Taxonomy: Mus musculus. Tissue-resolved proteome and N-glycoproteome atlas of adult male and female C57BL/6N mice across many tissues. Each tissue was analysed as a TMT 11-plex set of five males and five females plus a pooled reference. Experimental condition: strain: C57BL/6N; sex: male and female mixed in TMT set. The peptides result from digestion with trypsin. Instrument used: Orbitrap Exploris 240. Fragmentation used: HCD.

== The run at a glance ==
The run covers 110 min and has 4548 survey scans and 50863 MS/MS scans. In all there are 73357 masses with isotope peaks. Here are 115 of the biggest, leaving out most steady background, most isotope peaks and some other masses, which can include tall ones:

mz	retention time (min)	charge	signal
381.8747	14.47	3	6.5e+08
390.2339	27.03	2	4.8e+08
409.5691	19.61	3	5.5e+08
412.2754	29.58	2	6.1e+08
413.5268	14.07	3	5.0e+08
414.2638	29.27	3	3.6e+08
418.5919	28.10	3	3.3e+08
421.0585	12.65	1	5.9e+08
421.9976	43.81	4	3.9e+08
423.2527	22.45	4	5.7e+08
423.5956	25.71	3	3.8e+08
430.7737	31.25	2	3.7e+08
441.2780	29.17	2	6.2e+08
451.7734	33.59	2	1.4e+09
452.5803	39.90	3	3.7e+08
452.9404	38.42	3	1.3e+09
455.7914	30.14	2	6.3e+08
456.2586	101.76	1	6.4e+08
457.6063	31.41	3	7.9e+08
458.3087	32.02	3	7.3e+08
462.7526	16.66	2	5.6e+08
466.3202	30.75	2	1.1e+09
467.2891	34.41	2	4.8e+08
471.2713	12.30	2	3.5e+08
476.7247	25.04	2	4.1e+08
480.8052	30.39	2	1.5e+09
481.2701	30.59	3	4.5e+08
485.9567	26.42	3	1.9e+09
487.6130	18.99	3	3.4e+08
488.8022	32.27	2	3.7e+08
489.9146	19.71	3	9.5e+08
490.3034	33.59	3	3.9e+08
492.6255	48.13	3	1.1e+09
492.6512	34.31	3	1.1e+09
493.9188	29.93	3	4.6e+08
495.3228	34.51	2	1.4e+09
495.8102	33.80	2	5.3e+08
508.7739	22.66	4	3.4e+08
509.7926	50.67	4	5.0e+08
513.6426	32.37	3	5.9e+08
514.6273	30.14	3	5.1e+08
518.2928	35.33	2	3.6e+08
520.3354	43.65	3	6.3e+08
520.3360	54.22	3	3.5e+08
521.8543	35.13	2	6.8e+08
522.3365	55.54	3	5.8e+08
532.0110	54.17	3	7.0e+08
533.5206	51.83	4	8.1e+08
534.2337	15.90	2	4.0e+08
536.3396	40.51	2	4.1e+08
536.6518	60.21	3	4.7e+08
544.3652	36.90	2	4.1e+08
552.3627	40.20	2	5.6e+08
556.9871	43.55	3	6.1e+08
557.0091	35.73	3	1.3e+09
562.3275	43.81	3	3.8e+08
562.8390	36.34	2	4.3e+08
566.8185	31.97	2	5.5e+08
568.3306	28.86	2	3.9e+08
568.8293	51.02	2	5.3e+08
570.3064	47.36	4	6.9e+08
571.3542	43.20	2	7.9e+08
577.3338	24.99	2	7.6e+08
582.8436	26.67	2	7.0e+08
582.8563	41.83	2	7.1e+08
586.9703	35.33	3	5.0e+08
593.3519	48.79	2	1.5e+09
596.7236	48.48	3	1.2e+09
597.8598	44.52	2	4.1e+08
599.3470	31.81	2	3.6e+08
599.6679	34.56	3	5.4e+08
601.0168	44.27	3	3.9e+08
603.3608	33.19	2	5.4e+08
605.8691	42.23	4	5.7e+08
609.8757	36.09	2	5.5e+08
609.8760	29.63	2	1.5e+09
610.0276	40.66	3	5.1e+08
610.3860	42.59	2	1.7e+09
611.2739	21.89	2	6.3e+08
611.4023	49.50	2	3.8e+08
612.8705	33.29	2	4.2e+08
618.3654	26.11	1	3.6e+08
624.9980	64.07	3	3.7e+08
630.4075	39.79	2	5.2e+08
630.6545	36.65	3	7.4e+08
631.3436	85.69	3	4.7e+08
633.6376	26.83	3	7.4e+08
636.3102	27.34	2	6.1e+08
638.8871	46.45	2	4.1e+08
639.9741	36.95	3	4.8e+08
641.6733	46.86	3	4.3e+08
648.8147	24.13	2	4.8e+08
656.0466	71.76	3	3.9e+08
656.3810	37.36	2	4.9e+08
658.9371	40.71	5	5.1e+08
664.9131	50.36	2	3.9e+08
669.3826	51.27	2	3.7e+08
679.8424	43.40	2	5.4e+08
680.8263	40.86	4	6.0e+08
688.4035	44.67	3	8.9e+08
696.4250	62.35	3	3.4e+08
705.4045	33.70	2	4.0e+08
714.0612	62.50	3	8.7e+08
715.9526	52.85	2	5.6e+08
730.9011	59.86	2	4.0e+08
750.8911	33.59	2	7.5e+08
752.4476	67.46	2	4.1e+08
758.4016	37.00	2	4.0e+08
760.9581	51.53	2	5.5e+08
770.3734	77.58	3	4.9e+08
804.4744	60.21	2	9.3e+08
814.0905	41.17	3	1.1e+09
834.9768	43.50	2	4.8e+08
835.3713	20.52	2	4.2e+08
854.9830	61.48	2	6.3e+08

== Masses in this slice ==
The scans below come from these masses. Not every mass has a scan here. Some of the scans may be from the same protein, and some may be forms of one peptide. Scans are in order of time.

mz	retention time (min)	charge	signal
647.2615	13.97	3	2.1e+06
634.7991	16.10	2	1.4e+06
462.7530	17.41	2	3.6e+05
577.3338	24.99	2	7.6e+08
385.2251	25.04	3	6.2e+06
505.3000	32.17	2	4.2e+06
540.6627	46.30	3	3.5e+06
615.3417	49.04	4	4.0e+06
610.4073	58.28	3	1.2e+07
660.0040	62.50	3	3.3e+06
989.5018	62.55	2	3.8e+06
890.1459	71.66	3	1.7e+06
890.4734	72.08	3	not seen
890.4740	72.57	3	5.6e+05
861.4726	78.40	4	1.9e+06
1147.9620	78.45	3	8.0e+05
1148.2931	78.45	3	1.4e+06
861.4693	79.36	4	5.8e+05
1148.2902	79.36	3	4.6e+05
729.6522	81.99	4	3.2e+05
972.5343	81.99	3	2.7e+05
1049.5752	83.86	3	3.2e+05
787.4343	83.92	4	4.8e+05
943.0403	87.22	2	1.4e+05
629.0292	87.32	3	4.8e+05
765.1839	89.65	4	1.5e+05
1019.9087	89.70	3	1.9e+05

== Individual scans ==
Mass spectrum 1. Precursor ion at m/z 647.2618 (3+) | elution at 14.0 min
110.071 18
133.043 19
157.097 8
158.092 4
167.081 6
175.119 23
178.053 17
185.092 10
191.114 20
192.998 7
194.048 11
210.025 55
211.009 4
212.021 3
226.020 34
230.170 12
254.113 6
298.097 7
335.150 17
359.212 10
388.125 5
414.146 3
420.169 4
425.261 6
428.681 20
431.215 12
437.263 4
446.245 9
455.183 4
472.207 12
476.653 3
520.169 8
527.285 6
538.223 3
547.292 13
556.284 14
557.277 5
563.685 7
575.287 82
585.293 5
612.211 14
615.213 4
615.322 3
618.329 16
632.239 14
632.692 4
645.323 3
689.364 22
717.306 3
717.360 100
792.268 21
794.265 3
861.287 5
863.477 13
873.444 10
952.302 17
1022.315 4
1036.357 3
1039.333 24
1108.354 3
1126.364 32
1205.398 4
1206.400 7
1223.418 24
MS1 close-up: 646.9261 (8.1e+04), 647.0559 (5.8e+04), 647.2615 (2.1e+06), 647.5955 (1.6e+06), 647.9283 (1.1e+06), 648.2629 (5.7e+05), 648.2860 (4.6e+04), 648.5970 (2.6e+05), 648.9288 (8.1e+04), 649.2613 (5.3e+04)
Top hit: (+229.16)-ESEAAPSSC(+57.02)C(+57.02)C(+57.02)HC(+57.02)R, 0.99
Protein: Selenoprotein P (Selenop, P70274)
Marked peaks: 110.071 imm(H); 133.043 imm(C(cam)); 157.097 int(PS-CO); 158.092 y1-NH3; 167.081 int(PS-H2O); 175.119 y1; 185.092 int(PS); 230.170 whole tag; 298.097 int(C(+57.02)H); 335.150 y2; 359.212 b1; 388.125 y5-NH3++; 446.245 b2; 455.183 y3-NH3; 472.207 y3; 476.653 y6++; 520.169 y7++; 547.292 a3; 557.277 b3-H2O; 563.685 y8++; 575.287 b3; 612.211 y9++; 615.213 y4-NH3; 632.239 y4; 689.364 a5; 717.360 b5; 792.268 y5; 952.302 y6; 1022.315 y7-NH3; 1039.333 y7; 1108.354 y8-H2O; 1126.364 y8; 1205.398 y9-H2O; 1206.400 y9-NH3; 1223.418 y9

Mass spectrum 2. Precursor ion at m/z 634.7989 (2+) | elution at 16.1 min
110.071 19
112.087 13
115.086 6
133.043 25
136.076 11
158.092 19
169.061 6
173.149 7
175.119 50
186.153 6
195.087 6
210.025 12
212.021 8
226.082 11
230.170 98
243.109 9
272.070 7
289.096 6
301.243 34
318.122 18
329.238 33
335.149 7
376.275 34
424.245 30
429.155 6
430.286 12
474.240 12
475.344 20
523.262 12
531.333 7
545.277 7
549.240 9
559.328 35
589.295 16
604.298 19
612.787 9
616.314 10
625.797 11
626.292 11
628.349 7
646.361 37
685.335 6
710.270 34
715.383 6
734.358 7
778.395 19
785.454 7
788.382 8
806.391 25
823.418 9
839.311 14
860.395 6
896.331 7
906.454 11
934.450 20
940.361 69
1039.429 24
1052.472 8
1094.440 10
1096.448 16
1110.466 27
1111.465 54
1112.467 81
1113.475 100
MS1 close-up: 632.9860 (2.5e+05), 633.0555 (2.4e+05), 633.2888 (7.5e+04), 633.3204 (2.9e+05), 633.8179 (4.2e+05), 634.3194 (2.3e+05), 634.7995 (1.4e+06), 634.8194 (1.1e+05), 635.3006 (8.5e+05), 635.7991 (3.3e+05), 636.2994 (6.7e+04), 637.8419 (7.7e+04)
Top hit: (+229.16)-VTESC(+57.02)QC(+57.02)R, 0.99
Protein: Selenoprotein P (Selenop, P70274)
Marked peaks: 112.087 imm(R-NH3); 133.043 imm(C(cam)); 158.092 y1-NH3; 175.119 y1; 230.170 whole tag; 301.243 a1; 318.122 y2-NH3; 329.238 b1; 335.149 y2; 430.286 b2; 531.333 a3; 559.328 b3; 625.797 precursor-H2O++; 626.292 precursor-NH3++; 628.349 b4-H2O; 646.361 b4; 710.270 y5; 778.395 a5; 788.382 b5-H2O; 806.391 b5; 839.311 y6; 906.454 a6; 934.450 b6; 940.361 y7

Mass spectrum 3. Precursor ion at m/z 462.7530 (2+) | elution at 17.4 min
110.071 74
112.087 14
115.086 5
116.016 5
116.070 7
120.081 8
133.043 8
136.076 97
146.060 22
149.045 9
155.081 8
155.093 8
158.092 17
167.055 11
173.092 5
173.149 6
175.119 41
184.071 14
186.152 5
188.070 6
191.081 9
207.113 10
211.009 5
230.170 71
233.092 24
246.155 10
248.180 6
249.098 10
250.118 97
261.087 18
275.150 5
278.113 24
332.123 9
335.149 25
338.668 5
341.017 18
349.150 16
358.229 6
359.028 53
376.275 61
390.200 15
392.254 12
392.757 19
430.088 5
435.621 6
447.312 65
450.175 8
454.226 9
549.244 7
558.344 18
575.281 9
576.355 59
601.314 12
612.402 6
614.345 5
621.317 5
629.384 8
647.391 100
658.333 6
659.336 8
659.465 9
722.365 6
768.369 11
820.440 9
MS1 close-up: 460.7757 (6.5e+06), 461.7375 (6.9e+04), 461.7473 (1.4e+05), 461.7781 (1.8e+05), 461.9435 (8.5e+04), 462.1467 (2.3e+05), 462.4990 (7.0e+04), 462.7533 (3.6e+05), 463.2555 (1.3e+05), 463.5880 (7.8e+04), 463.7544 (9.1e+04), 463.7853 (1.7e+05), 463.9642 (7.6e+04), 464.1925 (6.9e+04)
Top hit: GGYAAEK(+229.16), 0.45; else GGYAEAK(+229.16), 0.15
Protein: Dynein axonemal assembly factor 1 (Dnaaf1, Q9D2H9), if the peptide is right
Marked peaks under the best match: 136.076 imm(Y); 230.170 whole tag; 250.118 a3; 278.113 b3; 349.150 b4; 376.275 y1; 558.344 y3-H2O; 576.355 y3; 629.384 y4-H2O; 647.391 y4

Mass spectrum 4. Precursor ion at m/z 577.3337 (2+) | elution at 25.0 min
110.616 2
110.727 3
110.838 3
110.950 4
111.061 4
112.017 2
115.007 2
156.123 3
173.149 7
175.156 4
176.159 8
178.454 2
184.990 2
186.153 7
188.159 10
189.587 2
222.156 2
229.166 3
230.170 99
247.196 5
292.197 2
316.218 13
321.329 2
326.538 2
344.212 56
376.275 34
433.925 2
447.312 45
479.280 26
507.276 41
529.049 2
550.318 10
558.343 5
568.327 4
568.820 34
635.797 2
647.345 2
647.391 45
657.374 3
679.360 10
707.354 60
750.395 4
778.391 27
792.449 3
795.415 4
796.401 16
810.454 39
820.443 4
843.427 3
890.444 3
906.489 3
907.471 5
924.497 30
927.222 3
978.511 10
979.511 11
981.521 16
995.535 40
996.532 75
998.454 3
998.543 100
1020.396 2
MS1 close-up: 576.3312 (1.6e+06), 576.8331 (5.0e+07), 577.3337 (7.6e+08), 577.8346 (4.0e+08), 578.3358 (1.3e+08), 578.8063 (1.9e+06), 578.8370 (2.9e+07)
Top hit: (+229.16)-GGYAEAK(+229.16), 0.60
Marked peaks: 230.170 whole tag; 316.218 a2; 344.212 b2; 376.275 y1; 447.312 y2; 479.280 a3; 507.276 b3; 558.343 y3-H2O; 568.327 precursor-H2O++; 568.820 precursor-NH3++; 647.391 y4; 679.360 a5; 707.354 b5; 750.395 a6; 778.391 b6; 792.449 y5-H2O; 810.454 y5

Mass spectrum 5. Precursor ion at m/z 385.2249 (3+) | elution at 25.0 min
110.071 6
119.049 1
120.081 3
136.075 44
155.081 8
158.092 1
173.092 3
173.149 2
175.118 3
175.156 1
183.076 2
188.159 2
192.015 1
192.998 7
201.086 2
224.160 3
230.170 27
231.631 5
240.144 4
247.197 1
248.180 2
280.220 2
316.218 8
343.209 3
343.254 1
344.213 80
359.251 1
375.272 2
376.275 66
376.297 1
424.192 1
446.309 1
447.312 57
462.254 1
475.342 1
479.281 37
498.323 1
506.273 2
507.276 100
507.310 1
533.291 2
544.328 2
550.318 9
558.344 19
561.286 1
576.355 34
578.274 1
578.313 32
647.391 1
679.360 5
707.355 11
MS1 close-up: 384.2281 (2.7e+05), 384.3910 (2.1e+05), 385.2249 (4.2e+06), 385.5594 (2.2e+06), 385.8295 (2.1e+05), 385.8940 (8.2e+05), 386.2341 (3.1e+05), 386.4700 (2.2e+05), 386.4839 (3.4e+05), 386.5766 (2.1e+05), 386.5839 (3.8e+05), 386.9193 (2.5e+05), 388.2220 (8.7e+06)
Top hit: (+229.16)-GGYAEAK(+229.16), 0.70
Marked peaks: 136.075 imm(Y); 173.092 int(AE-CO); 183.076 int(AE-H2O); 201.086 int(AE); 224.160 y2++; 230.170 whole tag; 316.218 a2; 344.213 b2; 359.251 y1-NH3; 376.275 y1; 447.312 y2; 479.281 a3; 507.276 b3; 550.318 a4; 558.344 y3-H2O; 576.355 y3; 578.313 b4; 647.391 y4; 679.360 a5; 707.355 b5

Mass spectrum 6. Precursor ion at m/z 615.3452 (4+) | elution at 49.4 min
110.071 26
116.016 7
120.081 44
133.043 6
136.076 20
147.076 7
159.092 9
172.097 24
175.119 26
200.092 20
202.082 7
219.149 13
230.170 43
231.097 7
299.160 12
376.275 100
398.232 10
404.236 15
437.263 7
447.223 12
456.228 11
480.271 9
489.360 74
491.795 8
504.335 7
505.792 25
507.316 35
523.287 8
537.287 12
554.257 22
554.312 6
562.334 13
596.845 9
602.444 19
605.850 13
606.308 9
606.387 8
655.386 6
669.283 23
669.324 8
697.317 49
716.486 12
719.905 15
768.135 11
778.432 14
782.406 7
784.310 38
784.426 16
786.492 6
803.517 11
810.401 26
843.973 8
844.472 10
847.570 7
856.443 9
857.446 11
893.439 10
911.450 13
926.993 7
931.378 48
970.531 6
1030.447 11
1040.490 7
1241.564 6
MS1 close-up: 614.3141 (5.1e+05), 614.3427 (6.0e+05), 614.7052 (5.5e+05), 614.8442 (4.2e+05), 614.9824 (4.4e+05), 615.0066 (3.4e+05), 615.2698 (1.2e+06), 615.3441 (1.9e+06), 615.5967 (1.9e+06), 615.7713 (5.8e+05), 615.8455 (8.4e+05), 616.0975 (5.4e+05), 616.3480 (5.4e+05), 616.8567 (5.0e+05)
Top hit: (+229.16)-NK(+229.16)DGHISVEELGDVMK(+229.16), 0.99
Protein: Calmodulin-4 (Calm4, Q9JM83)
Marked peaks: 110.071 imm(H); 230.170 whole tag; 376.275 y1; 404.236 b7+++; 437.263 b4++; 480.271 b9+++; 505.792 b5++; 507.316 y2; 523.287 b10+++; 562.334 b6++; 596.845 b7-H2O++; 605.850 b7++; 606.387 y3; 655.386 b8++; 719.905 b9++; 778.432 y5; 784.426 b10++; 926.993 b13++
Further peaks fit a co-eluting peptide: (+229.16)-YSGC(+57.02)LTESNLIK(+229.16) (3+, m/z 615.01): 489.360 y2; 537.287 b3; 602.444 y3; 697.317 b4; 716.486 y4; 803.517 y5; 810.401 b5; 911.450 b6; 1040.490 b7; 1241.564 b9

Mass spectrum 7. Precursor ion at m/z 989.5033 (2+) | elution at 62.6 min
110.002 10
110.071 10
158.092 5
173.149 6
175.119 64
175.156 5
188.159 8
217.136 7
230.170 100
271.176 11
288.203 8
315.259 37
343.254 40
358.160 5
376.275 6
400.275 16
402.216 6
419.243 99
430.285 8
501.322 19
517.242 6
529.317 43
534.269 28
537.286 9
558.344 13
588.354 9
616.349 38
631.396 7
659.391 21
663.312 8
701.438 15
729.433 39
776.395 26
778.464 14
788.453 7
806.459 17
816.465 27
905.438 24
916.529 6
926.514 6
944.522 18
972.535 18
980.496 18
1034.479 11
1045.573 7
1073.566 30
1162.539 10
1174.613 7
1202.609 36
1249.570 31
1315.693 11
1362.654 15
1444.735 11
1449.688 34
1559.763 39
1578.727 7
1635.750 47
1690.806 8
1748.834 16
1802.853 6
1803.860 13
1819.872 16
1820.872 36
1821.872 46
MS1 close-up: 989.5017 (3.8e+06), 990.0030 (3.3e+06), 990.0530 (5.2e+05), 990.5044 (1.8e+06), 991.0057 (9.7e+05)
Top hit: (+229.16)-LGESLSQEELEDMIR, 0.99
Protein: Calmodulin-4 (Calm4, Q9JM83)
Marked peaks: 158.092 y1-NH3; 175.119 y1; 230.170 whole tag; 271.176 y2-NH3; 288.203 y2; 315.259 a1; 343.254 b1; 358.160 int(LED); 400.275 b2; 402.216 y3-NH3; 419.243 y3; 501.322 a3; 517.242 y4-NH3; 529.317 b3; 534.269 y4; 588.354 a4; 616.349 b4; 663.312 y5; 701.438 a5; 729.433 b5; 776.395 y6; 816.465 b6; 905.438 y7; 916.529 a7; 926.514 b7-H2O; 944.522 b7; 980.496 precursor-H2O++; 1034.479 y8; 1045.573 a8; 1073.566 b8; 1162.539 y9; 1174.613 a9; 1202.609 b9; 1249.570 y10; 1315.693 b10; 1362.654 y11; 1444.735 b11; 1449.688 y12; 1559.763 b12; 1578.727 y13; 1635.750 y14; 1690.806 b13

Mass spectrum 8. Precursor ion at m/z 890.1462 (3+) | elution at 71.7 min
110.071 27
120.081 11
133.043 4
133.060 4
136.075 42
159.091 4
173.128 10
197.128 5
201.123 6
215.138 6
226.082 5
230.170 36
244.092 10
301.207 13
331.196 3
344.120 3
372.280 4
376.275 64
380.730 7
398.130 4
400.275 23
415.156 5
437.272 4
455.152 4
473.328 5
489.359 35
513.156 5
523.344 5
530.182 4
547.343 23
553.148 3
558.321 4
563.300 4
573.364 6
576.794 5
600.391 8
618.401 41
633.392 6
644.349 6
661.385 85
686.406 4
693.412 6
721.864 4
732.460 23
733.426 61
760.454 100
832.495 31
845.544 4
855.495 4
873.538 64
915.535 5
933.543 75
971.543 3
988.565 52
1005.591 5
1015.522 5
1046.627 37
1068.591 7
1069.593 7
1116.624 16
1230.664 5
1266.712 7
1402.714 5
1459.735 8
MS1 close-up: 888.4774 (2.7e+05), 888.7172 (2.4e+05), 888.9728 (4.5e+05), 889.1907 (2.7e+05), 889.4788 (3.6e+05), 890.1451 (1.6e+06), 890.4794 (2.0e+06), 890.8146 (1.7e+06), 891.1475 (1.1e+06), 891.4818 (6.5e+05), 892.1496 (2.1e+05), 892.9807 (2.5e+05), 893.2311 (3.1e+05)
Top hit: (+229.16)-AVFNVLDQNGDGYITVDELK(+229.16), 0.99
Protein: Calmodulin-4 (Calm4, Q9JM83)
Marked peaks: 120.081 imm(F); 136.075 imm(Y); 173.128 int(TV-CO); 197.128 int(IT-H2O); 201.123 int(TV); 215.138 int(IT); 230.170 whole tag; 244.092 int(DQ); 301.207 b1; 344.120 int(NGDG); 372.280 a2; 376.275 y1; 400.275 b2; 415.156 int(DQNG); 489.359 y2; 547.343 b3; 600.391 y3-H2O; 618.401 y3; 633.392 a4; 661.385 b4; 732.460 a5; 733.426 y4; 760.454 b5; 832.495 y5; 845.544 a6; 873.538 b6; 915.535 y6-H2O; 933.543 y6; 971.543 b7-NH3; 988.565 b7; 1046.627 y7; 1116.624 b8; 1230.664 b9; 1266.712 y9; 1402.714 b11; 1459.735 b12

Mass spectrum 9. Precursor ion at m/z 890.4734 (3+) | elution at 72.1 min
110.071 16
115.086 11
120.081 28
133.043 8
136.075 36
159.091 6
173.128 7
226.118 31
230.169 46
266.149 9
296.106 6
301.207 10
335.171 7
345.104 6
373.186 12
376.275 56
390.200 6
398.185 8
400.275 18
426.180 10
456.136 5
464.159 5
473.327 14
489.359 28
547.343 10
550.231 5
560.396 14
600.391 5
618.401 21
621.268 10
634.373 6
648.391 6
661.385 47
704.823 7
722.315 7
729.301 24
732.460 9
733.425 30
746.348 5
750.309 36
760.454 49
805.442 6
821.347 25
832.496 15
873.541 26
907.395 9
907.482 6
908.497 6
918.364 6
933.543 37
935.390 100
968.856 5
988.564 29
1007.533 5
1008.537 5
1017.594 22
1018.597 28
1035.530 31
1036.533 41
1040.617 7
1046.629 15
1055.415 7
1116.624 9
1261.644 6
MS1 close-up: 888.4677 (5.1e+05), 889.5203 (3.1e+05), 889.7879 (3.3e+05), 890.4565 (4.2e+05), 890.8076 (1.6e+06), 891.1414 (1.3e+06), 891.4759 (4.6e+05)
Against scan 8, this peptide measures about 0.98 Da heavier. The peaks in common include scan 8's b8, y1, y2, y3, y4, y5, y6 and y7.
Top hit: (+229.16)-AVFNVLDQN(+0.98)GDGYITVDELK(+229.16), 0.90
Protein: Calmodulin-4 (Calm4, Q9JM83)
Marked peaks: 120.081 imm(F); 136.075 imm(Y); 230.169 whole tag; 301.207 b1; 345.104 int(N(+0.98)GDG); 376.275 y1; 400.275 b2; 489.359 y2; 547.343 b3; 600.391 y3-H2O; 618.401 y3; 661.385 b4; 732.460 a5; 733.425 y4; 760.454 b5; 832.496 y5; 873.541 b6; 933.543 y6; 988.564 b7; 1046.629 y7; 1116.624 b8

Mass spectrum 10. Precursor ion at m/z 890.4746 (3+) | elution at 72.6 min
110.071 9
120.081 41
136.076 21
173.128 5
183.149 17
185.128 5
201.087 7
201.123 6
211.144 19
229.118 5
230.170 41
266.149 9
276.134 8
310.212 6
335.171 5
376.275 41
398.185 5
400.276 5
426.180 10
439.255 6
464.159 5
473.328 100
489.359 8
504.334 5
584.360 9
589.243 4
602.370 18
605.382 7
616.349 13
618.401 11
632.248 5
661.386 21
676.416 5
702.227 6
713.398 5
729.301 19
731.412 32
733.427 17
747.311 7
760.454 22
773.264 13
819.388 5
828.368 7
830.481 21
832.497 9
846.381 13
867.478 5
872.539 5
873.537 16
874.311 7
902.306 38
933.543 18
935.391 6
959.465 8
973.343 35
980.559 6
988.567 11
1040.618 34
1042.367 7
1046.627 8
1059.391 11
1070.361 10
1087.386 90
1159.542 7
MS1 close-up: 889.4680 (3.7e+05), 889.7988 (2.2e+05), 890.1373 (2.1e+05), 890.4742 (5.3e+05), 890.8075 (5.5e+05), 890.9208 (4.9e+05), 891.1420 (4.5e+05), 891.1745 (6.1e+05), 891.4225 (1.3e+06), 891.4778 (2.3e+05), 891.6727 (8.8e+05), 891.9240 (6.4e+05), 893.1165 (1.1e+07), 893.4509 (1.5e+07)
The same precursor as scan 9 and at about the same time. Shared peaks include scan 9's b7, y1, y2, y3, y4, y5, y6 and y7.
Top hit: (+229.16)-AVFNVLDQN(+0.98)GDGYITVDELK(+229.16), 0.90
Protein: Calmodulin-4 (Calm4, Q9JM83)
Marked peaks: 120.081 imm(F); 136.076 imm(Y); 230.170 whole tag; 376.275 y1; 400.276 b2; 489.359 y2; 618.401 y3; 661.386 b4; 733.427 y4; 760.454 b5; 832.497 y5; 873.537 b6; 933.543 y6; 988.567 b7; 1046.627 y7

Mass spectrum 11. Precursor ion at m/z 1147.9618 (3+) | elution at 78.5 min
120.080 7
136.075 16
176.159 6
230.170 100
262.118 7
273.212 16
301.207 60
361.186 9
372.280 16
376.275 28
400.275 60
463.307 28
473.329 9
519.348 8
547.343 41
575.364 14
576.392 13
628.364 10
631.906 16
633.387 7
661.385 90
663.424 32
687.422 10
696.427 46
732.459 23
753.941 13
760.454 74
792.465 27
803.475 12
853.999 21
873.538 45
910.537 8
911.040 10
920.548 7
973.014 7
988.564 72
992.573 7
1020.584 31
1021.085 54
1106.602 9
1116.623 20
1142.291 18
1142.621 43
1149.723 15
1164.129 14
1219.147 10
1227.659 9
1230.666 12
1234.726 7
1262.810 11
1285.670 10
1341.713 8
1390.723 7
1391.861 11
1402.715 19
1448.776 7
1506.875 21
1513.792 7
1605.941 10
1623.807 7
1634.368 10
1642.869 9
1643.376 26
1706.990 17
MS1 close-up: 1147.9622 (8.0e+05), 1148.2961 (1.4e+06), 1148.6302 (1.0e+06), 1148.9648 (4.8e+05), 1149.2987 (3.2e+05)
Relative to scan 8, this peptide measures about 773.45 Da heavier. The peaks in common include scan 8's b4, b5, b6, b7, b8, b9, b11 and y1. Moved by the same mass: that scan's y2 to 1262.810 (y7 here), y4 to 1506.875 (y9 here), y5 to 1605.941 (y10 here), y6 to 1706.990 (y11 here).
Top hit: (+229.16)-AVFNVLDQNGDGYITVDELK(+229.16)ESLSK(+229.16), 0.99
Protein: Calmodulin-4 (Calm4, Q9JM83)
Marked peaks: 120.080 imm(F); 136.075 imm(Y); 230.170 whole tag; 262.118 int(FN); 273.212 a1; 301.207 b1; 361.186 int(VFN); 372.280 a2; 376.275 y1; 400.275 b2; 463.307 y2; 519.348 a3; 547.343 b3; 575.364 y6++; 576.392 y3; 631.906 y7++; 633.387 a4; 661.385 b4; 663.424 y4; 687.422 y8-H2O++; 696.427 y8++; 732.459 a5; 753.941 y9++; 760.454 b5; 792.465 y5; 803.475 y10++; 853.999 y11++; 873.538 b6; 910.537 y12++; 911.040 y12++ isotope; 988.564 b7; 1020.584 y14++; 1021.085 y14++ isotope; 1106.602 y16++; 1116.623 b8; 1142.291 precursor-NH3+++; 1142.621 precursor-NH3+++ isotope; 1149.723 y6; 1219.147 y18-NH3++; 1227.659 y18++; 1230.666 b9; 1262.810 y7; 1341.713 y20++; 1402.715 b11; 1506.875 y9; 1605.941 y10; 1706.990 y11

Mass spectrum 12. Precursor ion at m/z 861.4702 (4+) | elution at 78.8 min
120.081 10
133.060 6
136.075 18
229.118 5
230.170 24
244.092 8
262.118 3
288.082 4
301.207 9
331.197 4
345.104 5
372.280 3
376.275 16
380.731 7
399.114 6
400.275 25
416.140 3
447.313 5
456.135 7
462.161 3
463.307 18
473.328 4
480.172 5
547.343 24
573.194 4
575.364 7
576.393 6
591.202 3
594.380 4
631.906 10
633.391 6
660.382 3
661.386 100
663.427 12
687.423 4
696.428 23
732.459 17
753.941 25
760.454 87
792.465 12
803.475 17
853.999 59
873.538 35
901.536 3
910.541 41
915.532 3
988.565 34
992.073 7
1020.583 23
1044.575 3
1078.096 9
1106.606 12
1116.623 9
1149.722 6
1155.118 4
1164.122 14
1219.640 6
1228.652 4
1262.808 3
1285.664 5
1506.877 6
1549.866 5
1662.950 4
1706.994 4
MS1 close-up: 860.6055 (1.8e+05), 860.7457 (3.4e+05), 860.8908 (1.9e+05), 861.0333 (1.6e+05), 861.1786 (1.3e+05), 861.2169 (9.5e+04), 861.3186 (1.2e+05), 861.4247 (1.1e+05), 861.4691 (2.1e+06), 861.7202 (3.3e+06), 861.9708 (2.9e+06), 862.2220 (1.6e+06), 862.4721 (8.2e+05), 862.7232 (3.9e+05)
Compared with scan 11, the neutral mass is about 0.99 Da heavier. The peaks in common include that scan's y9, y9++, y10++, y11, y11++, y12++, y14++ and y16++.
Top hit: (+229.16)-AVFNVLDQN(+0.98)GDGYITVDELK(+229.16)ESLSK(+229.16), 0.98
Protein: Calmodulin-4 (Calm4, Q9JM83)
Marked peaks: 120.081 imm(F); 136.075 imm(Y); 229.118 int(LD); 230.170 whole tag; 244.092 int(DQ); 262.118 int(FN); 288.082 int(N(+0.98)GD); 301.207 b1; 345.104 int(N(+0.98)GDG); 372.280 a2; 376.275 y1; 400.275 b2; 416.140 int(DQN(+0.98)G); 463.307 y2; 547.343 b3; 575.364 y6++; 576.393 y3; 631.906 y7++; 633.391 a4; 661.386 b4; 663.427 y4; 687.423 y8-H2O++; 696.428 y8++; 732.459 a5; 753.941 y9++; 760.454 b5; 792.465 y5; 803.475 y10++; 853.999 y11++; 873.538 b6; 901.536 y12-H2O++; 910.541 y12++; 988.565 b7; 992.073 y13++; 1020.583 y14++; 1078.096 y15++; 1106.606 y16++; 1116.623 b8; 1149.722 y6; 1155.118 y17-H2O++; 1164.122 y17++; 1219.640 y18-NH3++; 1262.808 y7; 1285.664 y19++; 1506.877 y9; 1706.994 y11

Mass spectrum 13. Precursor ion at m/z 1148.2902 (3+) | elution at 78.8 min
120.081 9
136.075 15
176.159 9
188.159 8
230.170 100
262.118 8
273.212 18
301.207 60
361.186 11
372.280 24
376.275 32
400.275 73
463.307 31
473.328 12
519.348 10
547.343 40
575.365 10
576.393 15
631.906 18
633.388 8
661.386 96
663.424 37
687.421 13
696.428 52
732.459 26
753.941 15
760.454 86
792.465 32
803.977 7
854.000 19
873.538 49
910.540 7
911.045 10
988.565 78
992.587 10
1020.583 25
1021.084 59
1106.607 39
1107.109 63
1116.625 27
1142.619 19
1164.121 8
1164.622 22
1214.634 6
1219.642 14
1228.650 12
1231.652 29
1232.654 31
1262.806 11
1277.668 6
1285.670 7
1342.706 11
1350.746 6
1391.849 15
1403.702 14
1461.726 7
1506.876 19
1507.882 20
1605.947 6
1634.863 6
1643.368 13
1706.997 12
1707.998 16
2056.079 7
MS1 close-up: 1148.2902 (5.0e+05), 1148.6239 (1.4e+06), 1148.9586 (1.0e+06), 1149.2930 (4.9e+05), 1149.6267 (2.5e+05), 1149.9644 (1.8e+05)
The same neutral mass as scan 12, at another charge and at about the same time. Recurring here: that scan's y9++, y11, y11++, y12++, y14++, y16++, y17++ and y19++.
Top hit: (+229.16)-AVFNVLDQN(+0.98)GDGYITVDELK(+229.16)ESLSK(+229.16), 0.99
Protein: Calmodulin-4 (Calm4, Q9JM83)
Marked peaks: 120.081 imm(F); 136.075 imm(Y); 230.170 whole tag; 262.118 int(FN); 273.212 a1; 301.207 b1; 361.186 int(VFN); 372.280 a2; 376.275 y1; 400.275 b2; 463.307 y2; 519.348 a3; 547.343 b3; 575.365 y6++; 576.393 y3; 631.906 y7++; 633.388 a4; 661.386 b4; 663.424 y4; 687.421 y8-H2O++; 696.428 y8++; 732.459 a5; 753.941 y9++; 760.454 b5; 792.465 y5; 854.000 y11++; 873.538 b6; 910.540 y12++; 911.045 y12++ isotope; 988.565 b7; 1020.583 y14++; 1021.084 y14++ isotope; 1106.607 y16++; 1107.109 y16++ isotope; 1116.625 b8; 1142.619 precursor-NH3+++; 1164.121 y17++; 1214.634 b9-NH3; 1219.642 y18-NH3++; 1231.652 b9; 1232.654 b9 isotope; 1262.806 y7; 1285.670 y19++; 1391.849 y8; 1403.702 b11; 1506.876 y9; 1507.882 y9 isotope; 1605.947 y10; 1706.997 y11; 1707.998 y11 isotope

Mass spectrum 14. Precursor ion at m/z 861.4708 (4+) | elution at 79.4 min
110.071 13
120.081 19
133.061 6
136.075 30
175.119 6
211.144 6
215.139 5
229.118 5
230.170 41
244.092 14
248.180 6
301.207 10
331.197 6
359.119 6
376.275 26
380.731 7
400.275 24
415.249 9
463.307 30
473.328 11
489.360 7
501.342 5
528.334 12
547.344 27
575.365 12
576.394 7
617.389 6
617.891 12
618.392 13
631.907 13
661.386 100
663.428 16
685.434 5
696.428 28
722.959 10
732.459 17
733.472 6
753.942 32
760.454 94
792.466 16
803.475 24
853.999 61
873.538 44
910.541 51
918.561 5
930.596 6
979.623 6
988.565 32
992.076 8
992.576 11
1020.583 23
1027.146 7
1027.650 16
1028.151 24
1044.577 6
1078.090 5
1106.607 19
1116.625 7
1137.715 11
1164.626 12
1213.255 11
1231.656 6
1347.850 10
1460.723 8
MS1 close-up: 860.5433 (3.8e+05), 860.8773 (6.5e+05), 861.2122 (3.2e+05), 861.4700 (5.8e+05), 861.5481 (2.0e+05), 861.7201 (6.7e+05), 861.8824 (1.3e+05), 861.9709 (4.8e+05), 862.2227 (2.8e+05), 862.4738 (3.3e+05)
The same precursor as scan 12. The peaks in common include scan 12's y9++, y10++, y11++, y12++, y13++, y14++, y15++ and y16++.
Top hit: (+229.16)-AVFNVLDQN(+0.98)GDGYITVDELK(+229.16)ESLSK(+229.16), 0.90
Protein: Calmodulin-4 (Calm4, Q9JM83)
Marked peaks: 120.081 imm(F); 136.075 imm(Y); 215.139 int(IT); 229.118 int(LD); 230.170 whole tag; 244.092 int(DQ); 301.207 b1; 359.119 int(DQN(+0.98)); 376.275 y1; 400.275 b2; 463.307 y2; 547.344 b3; 575.365 y6++; 576.394 y3; 631.907 y7++; 661.386 b4; 663.428 y4; 696.428 y8++; 732.459 a5; 753.942 y9++; 760.454 b5; 792.466 y5; 803.475 y10++; 853.999 y11++; 873.538 b6; 910.541 y12++; 988.565 b7; 992.076 y13++; 992.576 y13++ isotope; 1020.583 y14++; 1078.090 y15++; 1106.607 y16++; 1116.625 b8; 1231.656 b9; 1460.723 b12

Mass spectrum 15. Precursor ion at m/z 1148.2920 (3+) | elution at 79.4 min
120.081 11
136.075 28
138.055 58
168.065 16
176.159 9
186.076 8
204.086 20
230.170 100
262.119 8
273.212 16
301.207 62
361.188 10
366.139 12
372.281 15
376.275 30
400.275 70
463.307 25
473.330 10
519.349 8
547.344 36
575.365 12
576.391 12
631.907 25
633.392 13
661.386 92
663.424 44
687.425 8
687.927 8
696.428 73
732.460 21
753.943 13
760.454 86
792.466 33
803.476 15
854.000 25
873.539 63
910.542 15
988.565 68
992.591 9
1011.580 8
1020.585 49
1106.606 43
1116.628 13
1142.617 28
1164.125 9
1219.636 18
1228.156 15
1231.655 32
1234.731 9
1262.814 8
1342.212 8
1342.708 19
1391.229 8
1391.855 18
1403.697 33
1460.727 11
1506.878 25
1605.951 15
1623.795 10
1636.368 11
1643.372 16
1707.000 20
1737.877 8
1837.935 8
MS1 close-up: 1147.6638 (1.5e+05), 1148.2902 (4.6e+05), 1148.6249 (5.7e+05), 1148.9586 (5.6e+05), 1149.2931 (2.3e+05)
The same neutral mass as scan 14, in a different charge state and at about the same time. The peaks in common include that scan's y7++, y8++, y9++, y10++, y11++, y12++, y14++ and y16++.
Top hit: (+229.16)-AVFNVLDQN(+0.98)GDGYITVDELK(+229.16)ESLSK(+229.16), 0.99
Protein: Calmodulin-4 (Calm4, Q9JM83)
Marked peaks: 120.081 imm(F); 136.075 imm(Y); 230.170 whole tag; 262.119 int(FN); 273.212 a1; 301.207 b1; 361.188 int(VFN); 372.281 a2; 376.275 y1; 400.275 b2; 463.307 y2; 519.349 a3; 547.344 b3; 575.365 y6++; 576.391 y3; 631.907 y7++; 633.392 a4; 661.386 b4; 663.424 y4; 687.425 y8-H2O++; 687.927 y8-H2O++ isotope; 696.428 y8++; 732.460 a5; 753.943 y9++; 760.454 b5; 792.466 y5; 803.476 y10++; 854.000 y11++; 873.539 b6; 910.542 y12++; 988.565 b7; 1011.580 y14-H2O++; 1020.585 y14++; 1106.606 y16++; 1116.628 b8; 1142.617 precursor-NH3+++; 1164.125 y17++; 1219.636 y18-NH3++; 1228.156 y18++; 1231.655 b9; 1262.814 y7; 1342.212 y20++; 1342.708 y20++ isotope; 1391.855 y8; 1403.697 b11; 1460.727 b12; 1506.878 y9; 1605.951 y10; 1623.795 b13; 1707.000 y11

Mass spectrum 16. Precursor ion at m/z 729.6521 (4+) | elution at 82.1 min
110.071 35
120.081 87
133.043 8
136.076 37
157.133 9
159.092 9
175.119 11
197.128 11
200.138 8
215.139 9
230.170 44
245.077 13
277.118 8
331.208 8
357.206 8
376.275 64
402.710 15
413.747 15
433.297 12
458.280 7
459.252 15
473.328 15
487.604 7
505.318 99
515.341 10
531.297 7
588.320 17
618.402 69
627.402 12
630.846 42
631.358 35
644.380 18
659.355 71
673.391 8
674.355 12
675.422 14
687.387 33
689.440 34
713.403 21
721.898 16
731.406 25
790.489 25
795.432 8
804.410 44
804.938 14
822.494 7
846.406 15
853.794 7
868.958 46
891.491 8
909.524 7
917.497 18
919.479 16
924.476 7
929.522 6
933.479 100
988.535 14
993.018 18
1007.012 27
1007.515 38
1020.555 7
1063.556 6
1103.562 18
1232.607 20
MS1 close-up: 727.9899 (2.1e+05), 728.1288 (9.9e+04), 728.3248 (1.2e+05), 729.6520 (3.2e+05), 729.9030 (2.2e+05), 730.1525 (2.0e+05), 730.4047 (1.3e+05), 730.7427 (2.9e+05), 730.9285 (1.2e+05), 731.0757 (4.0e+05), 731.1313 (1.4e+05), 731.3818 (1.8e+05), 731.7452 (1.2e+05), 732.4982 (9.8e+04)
Top hit: (+229.16)-LDTDGDGK(+229.16)ISFEEFLTAIEK(+229.16), 0.99
Protein: Calmodulin-4 (Calm4, Q9JM83)
Marked peaks: 120.081 imm(F); 197.128 int(LT-H2O); 215.139 int(LT); 230.170 whole tag; 277.118 int(FE); 376.275 y1; 458.280 b2; 505.318 y2; 618.402 y3; 630.846 b8++; 674.355 b4; 687.387 b9++; 689.440 y4; 721.898 b10-H2O++; 790.489 y5; 795.432 b11-H2O++; 846.406 b6; 868.958 b12++; 924.476 b13-H2O++; 933.479 b13++; 1007.012 b14++; 1007.515 b14++ isotope; 1063.556 b15++

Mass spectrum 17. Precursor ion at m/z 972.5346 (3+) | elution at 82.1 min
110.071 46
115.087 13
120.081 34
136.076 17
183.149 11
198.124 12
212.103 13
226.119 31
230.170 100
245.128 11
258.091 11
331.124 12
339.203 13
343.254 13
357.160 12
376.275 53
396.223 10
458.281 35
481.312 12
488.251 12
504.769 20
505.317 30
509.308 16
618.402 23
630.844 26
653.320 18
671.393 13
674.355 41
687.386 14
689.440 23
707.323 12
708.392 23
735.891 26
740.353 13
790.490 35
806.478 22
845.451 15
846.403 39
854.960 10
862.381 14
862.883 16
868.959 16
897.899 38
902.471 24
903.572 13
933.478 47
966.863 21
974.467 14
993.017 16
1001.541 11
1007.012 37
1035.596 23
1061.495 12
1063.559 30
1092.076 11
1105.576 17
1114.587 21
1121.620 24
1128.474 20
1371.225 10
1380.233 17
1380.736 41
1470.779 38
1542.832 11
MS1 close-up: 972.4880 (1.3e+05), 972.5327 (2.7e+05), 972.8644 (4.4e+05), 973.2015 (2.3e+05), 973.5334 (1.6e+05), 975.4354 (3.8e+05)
Same neutral mass as scan 16, in a different charge state and at about the same time. Shared peaks include that scan's b13++, b14++, b15++, y1, y2, y3, y4 and y5.
Top hit: (+229.16)-LDTDGDGK(+229.16)ISFEEFLTAIEK(+229.16), 0.99
Protein: Calmodulin-4 (Calm4, Q9JM83)
Marked peaks: 120.081 imm(F); 230.170 whole tag; 343.254 b1; 376.275 y1; 458.281 b2; 505.317 y2; 618.402 y3; 630.844 b8++; 674.355 b4; 687.386 b9++; 689.440 y4; 790.490 y5; 846.403 b6; 868.959 b12++; 903.572 y6; 933.478 b13++; 966.863 precursor-NH3+++; 1007.012 b14++; 1035.596 y14++; 1063.559 b15++; 1105.576 b16-NH3++; 1121.620 y16++; 1542.832 y11

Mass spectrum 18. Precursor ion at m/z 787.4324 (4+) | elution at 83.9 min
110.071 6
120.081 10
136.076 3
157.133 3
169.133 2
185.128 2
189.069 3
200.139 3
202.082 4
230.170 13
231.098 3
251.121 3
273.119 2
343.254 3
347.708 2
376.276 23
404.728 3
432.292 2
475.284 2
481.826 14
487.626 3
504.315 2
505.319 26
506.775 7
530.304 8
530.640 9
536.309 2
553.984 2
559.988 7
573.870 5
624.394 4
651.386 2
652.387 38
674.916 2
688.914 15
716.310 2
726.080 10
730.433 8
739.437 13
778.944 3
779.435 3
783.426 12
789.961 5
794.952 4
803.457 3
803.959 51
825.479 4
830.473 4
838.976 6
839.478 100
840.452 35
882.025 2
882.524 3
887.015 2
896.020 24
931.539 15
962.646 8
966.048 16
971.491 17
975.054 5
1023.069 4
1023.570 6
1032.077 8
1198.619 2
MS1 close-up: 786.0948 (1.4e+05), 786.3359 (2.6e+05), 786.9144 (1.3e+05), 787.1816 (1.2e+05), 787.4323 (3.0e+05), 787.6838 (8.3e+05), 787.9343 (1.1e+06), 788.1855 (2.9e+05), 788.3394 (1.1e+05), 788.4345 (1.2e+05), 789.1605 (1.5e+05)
Top hit: (+229.16)-IYK(+229.16)VPSTETEALASNLMGMFEK(+229.16), 0.99
Protein: Rab GDP dissociation inhibitor alpha (Gdi1, P50396)
Marked peaks: 120.081 imm(F); 136.076 imm(Y); 157.133 int(AL-CO); 185.128 int(AL); 189.069 int(MG); 202.082 int(SN); 230.170 whole tag; 231.098 int(TE); 273.119 int(ASN); 343.254 b1; 376.276 y1; 432.292 b3++; 481.826 b4++; 505.319 y2; 573.870 b6++; 624.394 b7++; 652.387 y3; 688.914 b8++; 730.433 b9-H2O++; 739.437 b9++; 783.426 y4; 794.952 b10-H2O++; 803.959 b10++; 830.473 b11-H2O++; 839.478 b11++; 840.452 y5; 887.015 b12-H2O++; 896.020 b12++; 931.539 b13++; 962.646 b4; 966.048 b14-H2O++; 971.491 y6; 975.054 b14++; 1023.069 b15-H2O++; 1023.570 b15-NH3++; 1032.077 b15++; 1198.619 y8

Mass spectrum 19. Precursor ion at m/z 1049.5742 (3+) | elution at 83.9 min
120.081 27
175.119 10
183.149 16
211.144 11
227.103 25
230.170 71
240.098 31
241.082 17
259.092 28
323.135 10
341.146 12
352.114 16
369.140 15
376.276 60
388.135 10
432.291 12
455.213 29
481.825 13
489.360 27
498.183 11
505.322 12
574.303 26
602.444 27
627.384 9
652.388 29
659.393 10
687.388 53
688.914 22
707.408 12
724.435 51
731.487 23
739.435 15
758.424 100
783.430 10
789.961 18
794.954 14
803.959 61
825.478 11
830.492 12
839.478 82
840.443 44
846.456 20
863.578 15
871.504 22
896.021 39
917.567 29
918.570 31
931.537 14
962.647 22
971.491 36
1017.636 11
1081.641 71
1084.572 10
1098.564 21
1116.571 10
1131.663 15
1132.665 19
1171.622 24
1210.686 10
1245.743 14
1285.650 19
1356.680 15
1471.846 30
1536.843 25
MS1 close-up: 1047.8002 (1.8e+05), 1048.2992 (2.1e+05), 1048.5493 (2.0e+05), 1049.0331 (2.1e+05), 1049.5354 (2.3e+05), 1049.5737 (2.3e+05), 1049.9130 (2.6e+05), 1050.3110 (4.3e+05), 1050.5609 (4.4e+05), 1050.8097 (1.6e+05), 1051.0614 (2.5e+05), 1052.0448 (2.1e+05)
The same neutral mass as scan 18, in a different charge state and at about the same time. Shared peaks include that scan's b12++, b13++, y1, y2, y3, y4, y5 and y6.
Top hit: (+229.16)-IYK(+229.16)VPSTETEALASNLMGMFEK(+229.16), 0.99
Protein: Rab GDP dissociation inhibitor alpha (Gdi1, P50396)
Marked peaks: 120.081 imm(F); 230.170 whole tag; 376.276 y1; 432.291 b3++; 481.825 b4++; 505.322 y2; 652.388 y3; 688.914 b8++; 739.435 b9++; 783.430 y4; 794.954 b10-H2O++; 803.959 b10++; 839.478 b11++; 840.443 y5; 863.578 b3; 896.021 b12++; 931.537 b13++; 962.647 b4; 971.491 y6; 1084.572 y7; 1285.650 y9; 1356.680 y10
Further peaks fit a co-eluting peptide: (+229.16)-DQTIAPSSSLFNPEDFK(+229.16)PLDPTQEPIFPPELLR (4+, m/z 1050.06): 175.119 y1; 574.303 b3; 627.384 y5; 687.388 b4; 724.435 y6; 758.424 b5; 871.504 y7; 1081.641 y9; 1116.571 b9; 1210.686 y10; 1536.843 y13

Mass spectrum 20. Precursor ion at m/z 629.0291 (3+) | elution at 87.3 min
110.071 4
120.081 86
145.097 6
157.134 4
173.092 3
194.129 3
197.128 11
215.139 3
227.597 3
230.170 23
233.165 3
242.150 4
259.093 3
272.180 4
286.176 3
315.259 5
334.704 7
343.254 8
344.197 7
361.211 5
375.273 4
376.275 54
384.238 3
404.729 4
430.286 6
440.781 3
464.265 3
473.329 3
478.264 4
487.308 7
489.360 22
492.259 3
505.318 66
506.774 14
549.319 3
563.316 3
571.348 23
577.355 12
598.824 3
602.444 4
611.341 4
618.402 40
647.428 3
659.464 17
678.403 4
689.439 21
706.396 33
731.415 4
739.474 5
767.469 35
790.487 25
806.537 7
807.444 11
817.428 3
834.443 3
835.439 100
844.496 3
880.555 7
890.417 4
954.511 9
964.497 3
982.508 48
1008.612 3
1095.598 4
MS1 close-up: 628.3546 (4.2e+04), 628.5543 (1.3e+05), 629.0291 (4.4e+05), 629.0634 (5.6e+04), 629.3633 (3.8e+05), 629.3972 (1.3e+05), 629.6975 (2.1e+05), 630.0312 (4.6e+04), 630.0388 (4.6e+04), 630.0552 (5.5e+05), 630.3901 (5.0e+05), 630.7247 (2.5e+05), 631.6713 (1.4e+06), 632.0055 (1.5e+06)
Against scan 16, this peptide measures about 1030.51 Da lighter. Shared peaks include scan 16's y1, y2, y3, y4 and y5.
Top hit: (+229.16)-ISFEEFLTAIEK(+229.16), 0.99
Protein: Calmodulin-4 (Calm4, Q9JM83)
Marked peaks: 120.081 imm(F); 145.097 int(TA-CO); 173.092 int(TA); 197.128 int(LT-H2O); 215.139 int(LT); 230.170 whole tag; 259.093 int(EE); 286.176 int(LTA); 315.259 a1; 343.254 b1; 376.275 y1; 430.286 b2; 487.308 y2-H2O; 505.318 y2; 577.355 b3; 618.402 y3; 678.403 a4; 689.439 y4; 706.396 b4; 790.487 y5; 807.444 a5; 817.428 b5-H2O; 835.439 b5; 954.511 a6; 964.497 b6-H2O; 982.508 b6; 1095.598 b7
Further peaks fit a co-eluting peptide: (+229.16)-MPIPVIQAFGILK(+229.16) (3+, m/z 629.06): 489.360 y2; 571.348 b3; 602.444 y3; 659.464 y4; 767.469 b5; 806.537 y5; 880.555 b6; 1008.612 b7

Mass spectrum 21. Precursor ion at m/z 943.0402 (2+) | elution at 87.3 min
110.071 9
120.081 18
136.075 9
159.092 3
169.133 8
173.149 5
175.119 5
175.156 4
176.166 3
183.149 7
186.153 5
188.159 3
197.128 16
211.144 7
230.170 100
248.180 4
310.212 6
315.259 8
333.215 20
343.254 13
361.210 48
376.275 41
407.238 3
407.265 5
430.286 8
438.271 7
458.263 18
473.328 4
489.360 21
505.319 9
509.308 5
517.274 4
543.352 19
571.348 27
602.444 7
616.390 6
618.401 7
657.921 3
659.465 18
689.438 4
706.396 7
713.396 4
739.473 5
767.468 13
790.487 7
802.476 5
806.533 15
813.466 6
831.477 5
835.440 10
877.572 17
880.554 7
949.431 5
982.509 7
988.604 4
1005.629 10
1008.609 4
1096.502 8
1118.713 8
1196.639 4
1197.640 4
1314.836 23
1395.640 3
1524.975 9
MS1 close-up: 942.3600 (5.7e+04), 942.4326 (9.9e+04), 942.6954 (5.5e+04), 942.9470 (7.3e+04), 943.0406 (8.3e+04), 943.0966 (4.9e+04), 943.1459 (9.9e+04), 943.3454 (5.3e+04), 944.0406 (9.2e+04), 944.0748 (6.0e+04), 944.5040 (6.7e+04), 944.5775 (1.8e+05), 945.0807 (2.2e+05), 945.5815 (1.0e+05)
Same neutral mass as scan 20, at another charge and at about the same time. Recurring here: scan 20's b4, b5, b6, y1, y2, y3, y4 and y5.
Top hit: (+229.16)-ISFEEFLTAIEK(+229.16), 0.99
Protein: Calmodulin-4 (Calm4, Q9JM83)
Marked peaks: 120.081 imm(F); 230.170 whole tag; 315.259 a1; 343.254 b1; 376.275 y1; 430.286 b2; 505.319 y2; 618.401 y3; 689.438 y4; 706.396 b4; 790.487 y5; 835.440 b5; 982.509 b6; 1196.639 b8; 1197.640 b8 isotope
Further peaks fit a co-eluting peptide: (+229.16)-MPIPVIQAFGILK(+229.16) (2+, m/z 943.09): 458.263 b2; 489.360 y2; 571.348 b3; 602.444 y3; 659.465 y4; 767.468 b5; 806.533 y5; 877.572 y6; 880.554 b6; 1005.629 y7; 1008.609 b7; 1118.713 y8; 1314.836 y10; 1524.975 y12

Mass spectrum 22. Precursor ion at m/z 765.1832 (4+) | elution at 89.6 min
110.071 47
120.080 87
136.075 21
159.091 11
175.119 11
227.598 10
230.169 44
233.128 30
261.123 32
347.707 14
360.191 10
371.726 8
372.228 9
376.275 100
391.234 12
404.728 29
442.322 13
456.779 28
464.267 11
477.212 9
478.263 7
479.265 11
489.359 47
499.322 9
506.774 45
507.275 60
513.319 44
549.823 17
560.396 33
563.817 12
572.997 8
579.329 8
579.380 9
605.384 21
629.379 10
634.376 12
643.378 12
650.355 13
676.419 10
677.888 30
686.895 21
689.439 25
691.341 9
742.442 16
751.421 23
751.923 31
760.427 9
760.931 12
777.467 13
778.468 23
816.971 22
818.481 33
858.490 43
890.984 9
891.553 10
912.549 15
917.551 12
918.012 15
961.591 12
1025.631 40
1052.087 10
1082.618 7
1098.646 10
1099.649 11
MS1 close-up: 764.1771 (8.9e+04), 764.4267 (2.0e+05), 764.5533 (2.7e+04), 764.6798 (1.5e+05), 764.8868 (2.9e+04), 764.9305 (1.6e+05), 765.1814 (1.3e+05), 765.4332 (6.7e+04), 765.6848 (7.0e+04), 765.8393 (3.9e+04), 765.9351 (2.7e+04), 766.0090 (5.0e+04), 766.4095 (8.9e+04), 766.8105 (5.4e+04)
Top hit: (+229.16)-LVYHLGLPYSFLTFPYVEEAIK(+229.16), 0.99
Protein: Selenoprotein P (Selenop, P70274)
Marked peaks: 110.071 imm(H); 120.080 imm(F); 136.075 imm(Y); 230.169 whole tag; 233.128 int(PY-CO); 261.123 int(PY); 360.191 int(PYV); 371.726 b4++; 376.275 y1; 442.322 b2; 456.779 b6++; 489.359 y2; 513.319 b7++; 560.396 y3; 605.384 b3; 634.376 b9-H2O++; 643.378 b9++; 677.888 b10-H2O++; 686.895 b10++; 689.439 y4; 742.442 b4; 751.421 b11-H2O++; 751.923 b11-H2O++ isotope; 760.427 b11++; 760.931 precursor-NH3++++; 816.971 b12++; 818.481 y5; 858.490 b13-H2O++; 912.549 b6; 917.551 y6; 1025.631 b7
Further peaks fit a co-eluting peptide: (+229.16)-VIHDNFGIVEGLMTTVHAITATQK(+229.16) (4+, m/z 764.18): 579.380 b3; 676.419 y4; 777.467 y5; 961.591 y7; 1098.646 y8

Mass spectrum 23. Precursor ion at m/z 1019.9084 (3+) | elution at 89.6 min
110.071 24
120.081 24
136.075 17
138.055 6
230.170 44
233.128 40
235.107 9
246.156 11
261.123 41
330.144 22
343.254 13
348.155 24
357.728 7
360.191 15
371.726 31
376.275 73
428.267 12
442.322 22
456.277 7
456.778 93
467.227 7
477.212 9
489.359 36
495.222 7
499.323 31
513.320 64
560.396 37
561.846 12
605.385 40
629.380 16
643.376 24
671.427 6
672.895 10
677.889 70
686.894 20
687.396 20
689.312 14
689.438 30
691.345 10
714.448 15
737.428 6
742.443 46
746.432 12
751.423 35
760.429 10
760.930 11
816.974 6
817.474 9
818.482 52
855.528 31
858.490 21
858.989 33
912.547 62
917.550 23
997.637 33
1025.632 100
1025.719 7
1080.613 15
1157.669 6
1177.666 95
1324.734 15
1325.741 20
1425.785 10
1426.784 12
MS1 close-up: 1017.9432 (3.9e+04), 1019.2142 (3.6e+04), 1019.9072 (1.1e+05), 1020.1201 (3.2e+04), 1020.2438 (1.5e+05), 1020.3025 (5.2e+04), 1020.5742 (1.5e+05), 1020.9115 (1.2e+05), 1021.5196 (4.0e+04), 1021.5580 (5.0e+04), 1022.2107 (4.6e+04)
The same neutral mass as scan 22, at another charge and at about the same time. The peaks in common include scan 22's b11++, b12++, y1, y2, y3, y4, y5 and y6.
Top hit: (+229.16)-LVYHLGLPYSFLTFPYVEEAIK(+229.16), 0.99
Protein: Selenoprotein P (Selenop, P70274)
Marked peaks: 110.071 imm(H); 120.081 imm(F); 136.075 imm(Y); 230.170 whole tag; 233.128 int(PY-CO); 235.107 int(SF); 261.123 int(PY); 330.144 int(PYS-H2O); 343.254 b1; 348.155 int(PYS); 360.191 int(PYV); 371.726 b4++; 376.275 y1; 428.267 b5++; 442.322 b2; 456.778 b6++; 489.359 y2; 495.222 int(PYSF); 513.320 b7++; 560.396 y3; 561.846 b8++; 605.385 b3; 643.376 b9++; 671.427 y4-H2O; 677.889 b10-H2O++; 686.894 b10++; 687.396 b10++ isotope; 689.312 int(PYVEEA); 689.438 y4; 714.448 a4; 742.443 b4; 751.423 b11-H2O++; 760.429 b11++; 760.930 y11-H2O++; 816.974 b12++; 817.474 b12++ isotope; 818.482 y5; 855.528 b5; 858.490 b13-H2O++; 858.989 b13-H2O++ isotope; 912.547 b6; 917.550 y6; 997.637 a7; 1025.632 b7; 1080.613 y7; 1177.666 y8; 1324.734 y9; 1325.741 y9 isotope; 1425.785 y10; 1426.784 y10 isotope

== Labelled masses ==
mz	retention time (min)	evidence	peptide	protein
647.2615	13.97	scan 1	(+229.16)-ESEAAPSSC(+57.02)C(+57.02)C(+57.02)HC(+57.02)R	Selenop
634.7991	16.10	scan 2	(+229.16)-VTESC(+57.02)QC(+57.02)R	Selenop
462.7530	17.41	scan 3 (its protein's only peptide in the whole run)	GGYAAEK(+229.16) (only a guess)	Dnaaf1, if the peptide is right (rests on one peptide)
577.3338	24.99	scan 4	(+229.16)-GGYAEAK(+229.16) (uncertain)	-
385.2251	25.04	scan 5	(+229.16)-GGYAEAK(+229.16) (uncertain)	-
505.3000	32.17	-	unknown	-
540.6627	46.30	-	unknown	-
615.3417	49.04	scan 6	(+229.16)-NK(+229.16)DGHISVEELGDVMK(+229.16)	Calm4
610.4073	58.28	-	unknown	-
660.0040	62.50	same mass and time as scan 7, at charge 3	(+229.16)-LGESLSQEELEDMIR	Calm4
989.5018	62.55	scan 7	(+229.16)-LGESLSQEELEDMIR	Calm4
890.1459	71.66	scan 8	(+229.16)-AVFNVLDQNGDGYITVDELK(+229.16)	Calm4
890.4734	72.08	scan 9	(+229.16)-AVFNVLDQN(+0.98)GDGYITVDELK(+229.16)	Calm4
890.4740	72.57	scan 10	(+229.16)-AVFNVLDQN(+0.98)GDGYITVDELK(+229.16)	Calm4
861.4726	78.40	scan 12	(+229.16)-AVFNVLDQN(+0.98)GDGYITVDELK(+229.16)ESLSK(+229.16)	Calm4
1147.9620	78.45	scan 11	(+229.16)-AVFNVLDQNGDGYITVDELK(+229.16)ESLSK(+229.16)	Calm4
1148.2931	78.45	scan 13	(+229.16)-AVFNVLDQN(+0.98)GDGYITVDELK(+229.16)ESLSK(+229.16)	Calm4
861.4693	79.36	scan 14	(+229.16)-AVFNVLDQN(+0.98)GDGYITVDELK(+229.16)ESLSK(+229.16)	Calm4
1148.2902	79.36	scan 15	(+229.16)-AVFNVLDQN(+0.98)GDGYITVDELK(+229.16)ESLSK(+229.16)	Calm4
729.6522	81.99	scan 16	(+229.16)-LDTDGDGK(+229.16)ISFEEFLTAIEK(+229.16)	Calm4
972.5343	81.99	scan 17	(+229.16)-LDTDGDGK(+229.16)ISFEEFLTAIEK(+229.16)	Calm4
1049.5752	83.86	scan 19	(+229.16)-IYK(+229.16)VPSTETEALASNLMGMFEK(+229.16)	Gdi1
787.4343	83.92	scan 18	(+229.16)-IYK(+229.16)VPSTETEALASNLMGMFEK(+229.16)	Gdi1
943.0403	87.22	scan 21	(+229.16)-ISFEEFLTAIEK(+229.16)	Calm4
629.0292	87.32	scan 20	(+229.16)-ISFEEFLTAIEK(+229.16)	Calm4
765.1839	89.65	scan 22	(+229.16)-LVYHLGLPYSFLTFPYVEEAIK(+229.16)	Selenop
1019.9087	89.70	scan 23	(+229.16)-LVYHLGLPYSFLTFPYVEEAIK(+229.16)	Selenop

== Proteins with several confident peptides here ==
- Scans 1, 2, 22 and 23: 3 peptides of Selenoprotein P (Selenop, P70274). These scans cover residues 143-164, 292-305 and 339-346 of its 380 residues.
- Scans 6, 7, 8, 9, 10, 11, 12, 13, 14, 15, 16, 17, 20 and 21: 6 peptides of Calmodulin-4 (Calm4, Q9JM83). These scans cover residues 23-38, 56-75 and 87-126 of its 148 residues.